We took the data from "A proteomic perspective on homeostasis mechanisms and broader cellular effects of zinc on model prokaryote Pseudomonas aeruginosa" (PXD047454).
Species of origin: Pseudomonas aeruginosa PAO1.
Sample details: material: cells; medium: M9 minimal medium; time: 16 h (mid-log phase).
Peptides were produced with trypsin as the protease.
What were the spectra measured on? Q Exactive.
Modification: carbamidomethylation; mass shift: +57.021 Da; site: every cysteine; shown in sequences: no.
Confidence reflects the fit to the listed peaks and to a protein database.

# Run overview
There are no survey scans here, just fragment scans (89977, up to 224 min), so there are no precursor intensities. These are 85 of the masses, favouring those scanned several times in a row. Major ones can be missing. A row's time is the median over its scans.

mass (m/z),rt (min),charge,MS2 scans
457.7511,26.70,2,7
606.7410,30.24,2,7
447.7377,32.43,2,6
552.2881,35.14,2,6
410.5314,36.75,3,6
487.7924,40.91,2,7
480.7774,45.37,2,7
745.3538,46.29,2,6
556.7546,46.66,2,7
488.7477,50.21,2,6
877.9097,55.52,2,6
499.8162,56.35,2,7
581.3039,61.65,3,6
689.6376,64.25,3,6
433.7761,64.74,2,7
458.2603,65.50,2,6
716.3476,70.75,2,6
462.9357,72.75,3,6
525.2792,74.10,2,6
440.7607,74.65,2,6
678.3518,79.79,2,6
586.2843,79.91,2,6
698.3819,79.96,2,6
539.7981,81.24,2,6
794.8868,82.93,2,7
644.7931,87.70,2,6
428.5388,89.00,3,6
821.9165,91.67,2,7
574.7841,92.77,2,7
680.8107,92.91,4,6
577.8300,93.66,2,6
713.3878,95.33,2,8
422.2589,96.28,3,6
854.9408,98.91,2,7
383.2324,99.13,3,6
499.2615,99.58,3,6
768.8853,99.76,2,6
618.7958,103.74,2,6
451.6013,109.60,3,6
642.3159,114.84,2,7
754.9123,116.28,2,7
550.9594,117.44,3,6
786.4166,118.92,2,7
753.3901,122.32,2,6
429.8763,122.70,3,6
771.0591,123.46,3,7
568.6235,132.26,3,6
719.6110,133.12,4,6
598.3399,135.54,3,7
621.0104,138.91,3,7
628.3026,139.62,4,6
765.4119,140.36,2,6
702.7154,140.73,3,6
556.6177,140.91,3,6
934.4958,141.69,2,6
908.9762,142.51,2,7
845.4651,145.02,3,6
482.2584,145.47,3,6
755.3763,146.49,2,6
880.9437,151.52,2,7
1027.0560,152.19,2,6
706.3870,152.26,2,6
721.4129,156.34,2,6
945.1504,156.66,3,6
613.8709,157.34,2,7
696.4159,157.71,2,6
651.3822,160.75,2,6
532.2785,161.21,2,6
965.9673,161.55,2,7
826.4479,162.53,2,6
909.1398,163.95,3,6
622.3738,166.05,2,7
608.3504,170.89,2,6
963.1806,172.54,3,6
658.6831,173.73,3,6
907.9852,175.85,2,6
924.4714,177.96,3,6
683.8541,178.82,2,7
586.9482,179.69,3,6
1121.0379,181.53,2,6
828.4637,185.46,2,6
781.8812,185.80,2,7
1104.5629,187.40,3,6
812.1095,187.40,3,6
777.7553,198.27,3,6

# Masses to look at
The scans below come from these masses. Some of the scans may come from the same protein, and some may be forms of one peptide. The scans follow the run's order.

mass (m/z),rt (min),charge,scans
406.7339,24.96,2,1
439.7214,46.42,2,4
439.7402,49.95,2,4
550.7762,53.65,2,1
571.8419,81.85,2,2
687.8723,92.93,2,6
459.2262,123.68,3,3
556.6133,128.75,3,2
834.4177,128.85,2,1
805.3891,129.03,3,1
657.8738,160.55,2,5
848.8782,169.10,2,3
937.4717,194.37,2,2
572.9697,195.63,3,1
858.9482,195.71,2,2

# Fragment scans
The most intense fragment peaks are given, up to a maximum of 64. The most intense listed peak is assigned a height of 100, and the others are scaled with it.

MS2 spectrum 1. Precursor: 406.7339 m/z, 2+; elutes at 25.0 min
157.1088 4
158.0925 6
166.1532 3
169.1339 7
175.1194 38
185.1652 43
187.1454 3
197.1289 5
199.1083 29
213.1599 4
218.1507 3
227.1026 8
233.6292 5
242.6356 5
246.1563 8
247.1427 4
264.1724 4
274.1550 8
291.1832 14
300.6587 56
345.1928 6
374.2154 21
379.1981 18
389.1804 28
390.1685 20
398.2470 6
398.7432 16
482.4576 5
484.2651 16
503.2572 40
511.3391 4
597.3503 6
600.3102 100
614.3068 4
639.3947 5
Fragment assignments: 175.1194 y1, 246.1563 y2, 374.2154 y3, 503.2572 y4, 600.3102 y5, 300.6587 y5++, 213.1599 b2, 157.1088 y1-H2O, 158.0925 y1-NH3, 185.1652 a2, 199.1083 int. PE-CO, 227.1026 int. PE
Match: VLPEQAR
Certainty: very strong

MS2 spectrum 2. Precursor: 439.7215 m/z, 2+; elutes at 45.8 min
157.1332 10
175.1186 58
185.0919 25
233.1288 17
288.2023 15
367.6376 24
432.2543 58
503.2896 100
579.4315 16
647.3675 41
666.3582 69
Fragment assignments: 175.1186 y1, 288.2023 y2, 432.2543 y4, 503.2896 y5, 666.3582 y6, 185.0919 a2
Match: DPYAGSLR
Certainty: very strong

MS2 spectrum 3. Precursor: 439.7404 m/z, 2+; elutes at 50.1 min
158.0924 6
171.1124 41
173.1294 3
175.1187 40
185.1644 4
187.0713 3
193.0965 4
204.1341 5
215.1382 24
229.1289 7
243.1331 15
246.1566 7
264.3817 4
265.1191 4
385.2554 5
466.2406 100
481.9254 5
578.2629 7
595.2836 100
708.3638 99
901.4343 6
Fragment assignments: 175.1187 y1, 246.1566 y2, 466.2406 y4, 595.2836 y5, 708.3638 y6, 171.1124 b2, 158.0924 y1-NH3, 229.1289 y2-NH3, 187.0713 int. EG, 215.1382 int. IE-CO, 243.1331 int. IE
Match: AVIEGYAR
Certainty: very strong

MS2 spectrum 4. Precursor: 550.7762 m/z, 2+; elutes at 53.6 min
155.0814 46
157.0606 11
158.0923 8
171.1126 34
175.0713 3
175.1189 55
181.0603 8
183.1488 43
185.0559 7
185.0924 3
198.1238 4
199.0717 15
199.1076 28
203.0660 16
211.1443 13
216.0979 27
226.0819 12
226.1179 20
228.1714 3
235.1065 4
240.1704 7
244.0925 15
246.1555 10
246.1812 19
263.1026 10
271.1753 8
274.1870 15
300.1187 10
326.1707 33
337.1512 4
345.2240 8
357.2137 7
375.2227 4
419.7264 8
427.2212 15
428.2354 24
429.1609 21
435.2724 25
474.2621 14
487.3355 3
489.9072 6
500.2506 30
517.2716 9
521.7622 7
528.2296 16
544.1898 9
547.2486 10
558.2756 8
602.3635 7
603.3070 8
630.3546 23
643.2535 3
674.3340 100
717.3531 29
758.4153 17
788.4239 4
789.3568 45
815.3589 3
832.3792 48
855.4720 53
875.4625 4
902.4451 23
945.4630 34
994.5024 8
Fragment assignments: 246.1812 y2, 375.2227 y3, 674.3340 y6, 789.3568 y7, 902.4451 y8, 500.2506 y9++, 199.1076 b2, 427.2212 b4, 228.1714 y2-H2O, 357.2137 y3-H2O, 171.1126 a2, 300.1187 int. DPS, 326.1707 int. PID, 429.1609 int. PSDE, 528.2296 int. PSDEV
Match: TPIDPSDEVK
Certainty: very strong
Likely co-fragmented peptide: NEPQLNEVR [z=2] - 175.1189 y1, 244.0925 b2, 274.1870 y2, 517.2716 y4, 630.3546 y5, 758.4153 y6, 855.4720 y7

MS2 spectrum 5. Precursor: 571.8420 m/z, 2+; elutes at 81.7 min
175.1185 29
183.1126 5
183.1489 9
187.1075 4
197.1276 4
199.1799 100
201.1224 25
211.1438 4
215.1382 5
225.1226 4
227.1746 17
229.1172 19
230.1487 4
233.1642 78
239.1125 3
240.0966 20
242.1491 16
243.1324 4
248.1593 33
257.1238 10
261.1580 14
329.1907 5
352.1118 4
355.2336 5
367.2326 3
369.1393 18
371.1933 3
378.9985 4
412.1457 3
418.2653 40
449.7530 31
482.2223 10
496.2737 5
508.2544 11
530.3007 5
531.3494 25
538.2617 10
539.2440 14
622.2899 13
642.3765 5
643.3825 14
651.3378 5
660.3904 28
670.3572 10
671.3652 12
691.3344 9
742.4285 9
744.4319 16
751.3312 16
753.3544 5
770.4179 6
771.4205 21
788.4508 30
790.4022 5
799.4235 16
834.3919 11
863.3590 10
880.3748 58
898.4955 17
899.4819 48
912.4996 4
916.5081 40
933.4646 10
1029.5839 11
Fragment assignments: 248.1593 y2, 418.2653 y4, 531.3494 y5, 660.3904 y6, 788.4508 y7, 916.5081 y8, 1029.5839 y9, 227.1746 b2, 355.2336 b3, 230.1487 y2-H2O, 642.3765 y6-H2O, 771.4205 y7-NH3, 898.4955 y8-H2O, 899.4819 y8-NH3, 449.7530 y8-H2O++, 199.1799 a2, 197.1276 int. IT-H2O, 215.1382 int. IT, 225.1226 int. EL-H2O, 242.1491 int. IQ, 243.1324 int. EL, 257.1238 int. QQ, 371.1933 int. QEL
Match: IIQQELGITK
Certainty: very strong
Likely co-fragmented peptide: FIEENGFER [z=2] - 175.1185 y1, 261.1580 b2, 508.2544 y4, 622.2899 y5, 751.3312 y6, 880.3748 y7

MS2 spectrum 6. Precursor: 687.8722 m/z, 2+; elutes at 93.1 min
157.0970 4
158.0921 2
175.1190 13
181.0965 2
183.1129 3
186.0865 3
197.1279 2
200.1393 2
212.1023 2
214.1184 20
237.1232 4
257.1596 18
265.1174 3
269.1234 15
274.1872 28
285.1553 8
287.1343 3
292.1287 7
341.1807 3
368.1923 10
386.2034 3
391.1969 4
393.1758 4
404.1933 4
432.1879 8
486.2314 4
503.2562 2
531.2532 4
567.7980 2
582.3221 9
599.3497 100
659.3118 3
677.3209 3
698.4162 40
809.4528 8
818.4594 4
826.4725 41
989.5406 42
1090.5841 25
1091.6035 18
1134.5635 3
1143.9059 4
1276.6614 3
Fragment assignments: 175.1190 y1, 274.1872 y2, 599.3497 y5, 698.4162 y6, 826.4725 y7, 989.5406 y8, 1090.5841 y9, 157.0970 b2, 214.1184 b3, 285.1553 b4, 386.2034 b5, 677.3209 b7, 158.0921 y1-NH3, 257.1596 y2-NH3, 582.3221 y5-NH3, 809.4528 y7-NH3, 368.1923 b5-H2O, 531.2532 b6-H2O, 659.3118 b7-H2O, 186.0865 int. GGA, 197.1279 int. VP, 237.1232 int. TY-CO, 265.1174 int. TY, 287.1343 int. GGAT, 292.1287 int. YQ, 391.1969 int. YQV, 393.1758 int. TYQ
Match: VGGATYQVPVEVR
Certainty: strong

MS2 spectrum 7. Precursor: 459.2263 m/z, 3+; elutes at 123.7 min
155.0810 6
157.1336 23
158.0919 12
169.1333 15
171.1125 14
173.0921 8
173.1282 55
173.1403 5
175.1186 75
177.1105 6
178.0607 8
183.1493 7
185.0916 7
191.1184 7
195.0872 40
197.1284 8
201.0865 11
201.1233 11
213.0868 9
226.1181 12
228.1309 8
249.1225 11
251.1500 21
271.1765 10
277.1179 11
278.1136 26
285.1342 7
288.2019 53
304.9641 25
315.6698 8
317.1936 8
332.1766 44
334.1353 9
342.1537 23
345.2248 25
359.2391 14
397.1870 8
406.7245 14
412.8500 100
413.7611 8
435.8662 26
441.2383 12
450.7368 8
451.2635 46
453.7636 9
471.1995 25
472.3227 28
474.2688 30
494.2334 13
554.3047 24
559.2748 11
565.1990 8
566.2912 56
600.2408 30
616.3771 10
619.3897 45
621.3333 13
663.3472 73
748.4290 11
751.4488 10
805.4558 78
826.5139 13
Fragment assignments: 175.1186 y1, 288.2019 y2, 451.2635 y3, 566.2912 y4, 663.3472 y5, 332.1766 y5++, 195.0872 b2, 342.1537 b3, 471.1995 b4, 600.2408 b5, 158.0919 y1-NH3, 271.1765 y2-NH3
Match: GHFEELPDYLR
Certainty: very strong

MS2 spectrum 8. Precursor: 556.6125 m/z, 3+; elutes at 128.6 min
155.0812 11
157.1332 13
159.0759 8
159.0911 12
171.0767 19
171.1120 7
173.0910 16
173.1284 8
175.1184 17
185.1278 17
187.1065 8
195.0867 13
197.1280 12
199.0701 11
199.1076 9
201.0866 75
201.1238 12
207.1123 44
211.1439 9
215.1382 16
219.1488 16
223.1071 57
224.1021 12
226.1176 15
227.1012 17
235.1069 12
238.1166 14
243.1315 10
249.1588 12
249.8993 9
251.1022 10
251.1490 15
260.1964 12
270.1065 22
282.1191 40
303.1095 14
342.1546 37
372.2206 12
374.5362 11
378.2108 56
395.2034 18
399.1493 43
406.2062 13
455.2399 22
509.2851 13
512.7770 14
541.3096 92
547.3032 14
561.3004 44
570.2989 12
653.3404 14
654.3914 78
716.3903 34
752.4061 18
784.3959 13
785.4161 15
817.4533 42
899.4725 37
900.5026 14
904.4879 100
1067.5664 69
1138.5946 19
Fragment assignments: 260.1964 y2, 541.3096 y5, 654.3914 y6, 817.4533 y7, 904.4879 y8, 1138.5946 y10, 199.0701 b2-H2O, 270.1065 b3-H2O, 399.1493 b4-H2O, 282.1191 int. GSH, 395.2034 int. IGSH
Match: ESAEIAYSYIGSHLK
Certainty: very strong

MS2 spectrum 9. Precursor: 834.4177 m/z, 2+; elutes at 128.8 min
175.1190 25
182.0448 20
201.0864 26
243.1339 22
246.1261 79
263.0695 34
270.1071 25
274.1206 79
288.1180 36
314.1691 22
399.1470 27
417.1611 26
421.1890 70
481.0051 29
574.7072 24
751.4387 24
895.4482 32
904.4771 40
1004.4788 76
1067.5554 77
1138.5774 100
Fragment assignments: 904.4771 y8, 1067.5554 y9, 1138.5774 y10, 288.1180 b3, 417.1611 b4, 270.1071 b3-H2O, 399.1470 b4-H2O, 314.1691 int. AEI
Match: ESAEIAYSYIGSHLK
Certainty: strong

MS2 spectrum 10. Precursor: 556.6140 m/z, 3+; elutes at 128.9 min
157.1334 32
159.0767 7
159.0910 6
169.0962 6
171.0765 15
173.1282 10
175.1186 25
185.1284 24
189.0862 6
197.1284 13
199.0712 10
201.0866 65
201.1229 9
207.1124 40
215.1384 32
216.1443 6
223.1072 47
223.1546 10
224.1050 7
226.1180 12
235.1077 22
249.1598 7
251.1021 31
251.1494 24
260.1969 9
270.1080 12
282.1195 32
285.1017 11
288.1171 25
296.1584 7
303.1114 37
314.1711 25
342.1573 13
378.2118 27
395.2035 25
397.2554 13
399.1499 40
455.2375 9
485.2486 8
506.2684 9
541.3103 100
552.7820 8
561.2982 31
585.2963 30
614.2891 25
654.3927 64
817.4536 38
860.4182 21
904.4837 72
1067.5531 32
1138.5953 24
Same neutral mass as scan 9, at another charge and at about the same time. The peaks in common include that scan's b3, y8, y9 and y10.
Fragment assignments: 260.1969 y2, 397.2554 y3, 541.3103 y5, 654.3927 y6, 817.4536 y7, 904.4837 y8, 1067.5531 y9, 1138.5953 y10, 288.1171 b3, 199.0712 b2-H2O, 270.1080 b3-H2O, 399.1499 b4-H2O, 189.0862 a2, 282.1195 int. GSH, 296.1584 int. AEI-H2O, 314.1711 int. AEI, 395.2035 int. IGSH
Match: ESAEIAYSYIGSHLK
Certainty: very strong

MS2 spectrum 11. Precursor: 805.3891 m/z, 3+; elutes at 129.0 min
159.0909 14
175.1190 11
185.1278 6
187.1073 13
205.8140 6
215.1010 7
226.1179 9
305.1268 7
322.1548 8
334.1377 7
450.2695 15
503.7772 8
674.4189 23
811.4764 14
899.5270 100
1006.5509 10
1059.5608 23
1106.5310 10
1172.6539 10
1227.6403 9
Fragment assignments: 175.1190 y1, 674.4189 y6, 899.5270 y8, 450.2695 y8++, 1059.5608 y9, 1172.6539 y10, 322.1548 a2, 185.1278 int. AL, 226.1179 int. PQ, 159.0909 imm W
Match: WYDEAHPSAGQLCPQTTALLR
Certainty: strong

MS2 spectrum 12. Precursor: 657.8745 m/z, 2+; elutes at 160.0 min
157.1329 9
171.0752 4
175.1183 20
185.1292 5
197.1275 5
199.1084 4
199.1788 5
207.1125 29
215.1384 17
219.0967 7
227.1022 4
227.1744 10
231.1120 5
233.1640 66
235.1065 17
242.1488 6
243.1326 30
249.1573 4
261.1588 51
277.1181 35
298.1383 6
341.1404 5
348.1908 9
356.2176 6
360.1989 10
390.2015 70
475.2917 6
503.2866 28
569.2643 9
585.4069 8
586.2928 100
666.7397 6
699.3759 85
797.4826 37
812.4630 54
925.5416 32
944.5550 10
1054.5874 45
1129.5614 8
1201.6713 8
Fragment assignments: 175.1183 y1, 360.1989 y3, 586.2928 y5, 699.3759 y6, 812.4630 y7, 925.5416 y8, 1054.5874 y9, 261.1588 b2, 390.2015 b3, 503.2866 b4, 569.2643 y5-NH3, 233.1640 a2, 475.2917 a4, 199.1084 int. PE-CO, 199.1788 int. LI-CO, 215.1384 int. EL-CO, 227.1022 int. PE, 227.1744 int. LI, 243.1326 int. EL, 277.1181 int. FE, 298.1383 int. PEA, 356.2176 int. ELI
Match: IFELILPEANR
Certainty: very strong

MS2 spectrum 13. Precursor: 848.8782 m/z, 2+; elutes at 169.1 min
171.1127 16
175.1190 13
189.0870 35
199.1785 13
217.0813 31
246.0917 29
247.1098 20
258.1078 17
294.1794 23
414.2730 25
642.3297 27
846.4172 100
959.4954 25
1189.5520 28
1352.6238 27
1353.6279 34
Fragment assignments: 294.1794 y2, 642.3297 y5, 846.4172 y7, 959.4954 y8, 1189.5520 y10, 1352.6238 y11, 217.0813 b2, 189.0870 a2, 171.1127 int. IG, 258.1078 int. EQ, 1353.6279 y11 13C
Match: SEQYDDIGFNSFFK
Certainty: very strong

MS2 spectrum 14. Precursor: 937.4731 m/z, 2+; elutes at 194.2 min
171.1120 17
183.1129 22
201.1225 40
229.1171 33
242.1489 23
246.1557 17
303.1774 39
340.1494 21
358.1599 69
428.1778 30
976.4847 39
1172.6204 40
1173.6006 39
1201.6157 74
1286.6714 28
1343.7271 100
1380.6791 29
Fragment assignments: 976.4847 y8, 1172.6204 y10, 1286.6714 y11, 229.1171 b2, 358.1599 b3, 340.1494 b3-H2O, 201.1225 a2
Match: EVEVMNPVIMLDEIDK
Certainty: strong

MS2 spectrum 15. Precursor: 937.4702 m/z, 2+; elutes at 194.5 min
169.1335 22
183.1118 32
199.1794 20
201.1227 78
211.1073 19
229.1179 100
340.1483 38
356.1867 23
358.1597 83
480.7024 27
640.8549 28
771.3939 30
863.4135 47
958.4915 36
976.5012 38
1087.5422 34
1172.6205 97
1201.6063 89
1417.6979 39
The same precursor as scan 14 and at about the same time. Recurring here: that scan's b2, b3, y8 and y10.
Fragment assignments: 863.4135 y7, 976.5012 y8, 1172.6205 y10, 1417.6979 y12, 229.1179 b2, 358.1597 b3, 958.4915 y8-H2O, 211.1073 b2-H2O, 340.1483 b3-H2O, 201.1227 a2
Match: EVEVMNPVIMLDEIDK
Certainty: strong

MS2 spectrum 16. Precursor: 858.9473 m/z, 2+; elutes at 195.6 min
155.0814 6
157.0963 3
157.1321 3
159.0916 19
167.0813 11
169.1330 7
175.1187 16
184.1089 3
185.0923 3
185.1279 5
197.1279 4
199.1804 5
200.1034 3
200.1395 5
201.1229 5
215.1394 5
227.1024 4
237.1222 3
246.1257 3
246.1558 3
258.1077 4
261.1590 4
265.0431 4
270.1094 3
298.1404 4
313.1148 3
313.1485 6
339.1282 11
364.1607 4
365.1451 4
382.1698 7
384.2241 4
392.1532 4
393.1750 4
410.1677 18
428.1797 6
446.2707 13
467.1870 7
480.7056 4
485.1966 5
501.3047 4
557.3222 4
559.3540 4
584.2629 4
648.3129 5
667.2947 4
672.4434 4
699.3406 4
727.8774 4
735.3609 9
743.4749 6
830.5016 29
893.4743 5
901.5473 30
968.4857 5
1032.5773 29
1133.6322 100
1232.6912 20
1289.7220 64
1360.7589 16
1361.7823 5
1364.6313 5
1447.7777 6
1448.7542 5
Fragment assignments: 175.1187 y1, 246.1558 y2, 446.2707 y4, 559.3540 y5, 672.4434 y6, 743.4749 y7, 830.5016 y8, 901.5473 y9, 1032.5773 y10, 1133.6322 y11, 1232.6912 y12, 1289.7220 y13, 1360.7589 y14, 1447.7777 y15, 270.1094 b3, 428.1797 b5, 485.1966 b6, 584.2629 b7, 339.1282 b4-H2O, 410.1677 b5-H2O, 467.1870 b6-H2O, 667.2947 b8-H2O, 155.0814 int. GP, 157.0963 int. GV, 157.1321 int. AL-CO, 167.0813 int. PS-H2O, 185.0923 int. PS, 185.1279 int. AL, 201.1229 int. VT, 313.1485 int. GPSA
Match: DGPSAGVTMASALLSLAR
Certainty: very strong

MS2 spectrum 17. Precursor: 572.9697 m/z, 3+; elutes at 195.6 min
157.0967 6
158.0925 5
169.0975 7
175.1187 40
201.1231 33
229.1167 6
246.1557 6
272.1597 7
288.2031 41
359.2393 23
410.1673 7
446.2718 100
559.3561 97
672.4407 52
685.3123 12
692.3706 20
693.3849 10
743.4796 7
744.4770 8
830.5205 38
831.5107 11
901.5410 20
The same neutral mass as scan 16, at another charge and at about the same time. The peaks in common include scan 16's y1, y2, y4, y5, y6, y7 and y9.
Fragment assignments: 175.1187 y1, 246.1557 y2, 359.2393 y3, 446.2718 y4, 559.3561 y5, 672.4407 y6, 743.4796 y7, 901.5410 y9, 685.3123 b8, 158.0925 y1-NH3, 410.1673 b5-H2O, 157.0967 int. GV, 201.1231 int. VT, 272.1597 int. SAL
Match: DGPSAGVTMASALLSLAR
Certainty: very strong

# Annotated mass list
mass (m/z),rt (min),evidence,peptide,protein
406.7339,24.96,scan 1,VLPEQAR,lon
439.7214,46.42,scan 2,DPYAGSLR,lpxO1
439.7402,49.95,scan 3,AVIEGYAR,lon
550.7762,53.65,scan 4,TPIDPSDEVK,lon
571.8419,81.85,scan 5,IIQQELGITK,lon
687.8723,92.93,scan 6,VGGATYQVPVEVR,rpsG
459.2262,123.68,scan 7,GHFEELPDYLR,lon
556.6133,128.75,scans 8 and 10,ESAEIAYSYIGSHLK,lon
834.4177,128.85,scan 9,ESAEIAYSYIGSHLK,lon
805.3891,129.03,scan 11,WYDEAHPSAGQLCPQTTALLR,lpxO1
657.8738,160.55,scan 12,IFELILPEANR,lon
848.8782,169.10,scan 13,SEQYDDIGFNSFFK,lpxO1
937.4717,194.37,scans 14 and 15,EVEVMNPVIMLDEIDK,lon
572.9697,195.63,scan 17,DGPSAGVTMASALLSLAR,lon
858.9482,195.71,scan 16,DGPSAGVTMASALLSLAR,lon

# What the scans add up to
- Scans 1, 3, 4, 5, 7, 8, 9, 10, 12, 14, 15, 16 and 17: 9 peptides of Lon protease (lon, Q9I5F9). These scans cover residues 143-152, 262-271, 289-295, 439-454, 558-565, 662-676, 702-719 and 757-778 of its 799 residues.
- Scans 2, 11 and 13: 3 peptides of Lipopolysaccharide biosynthetic protein LpxO1 (lpxO1, Q9HVQ9). These scans cover residues 90-103, 113-133 and 157-164 of its 299 residues.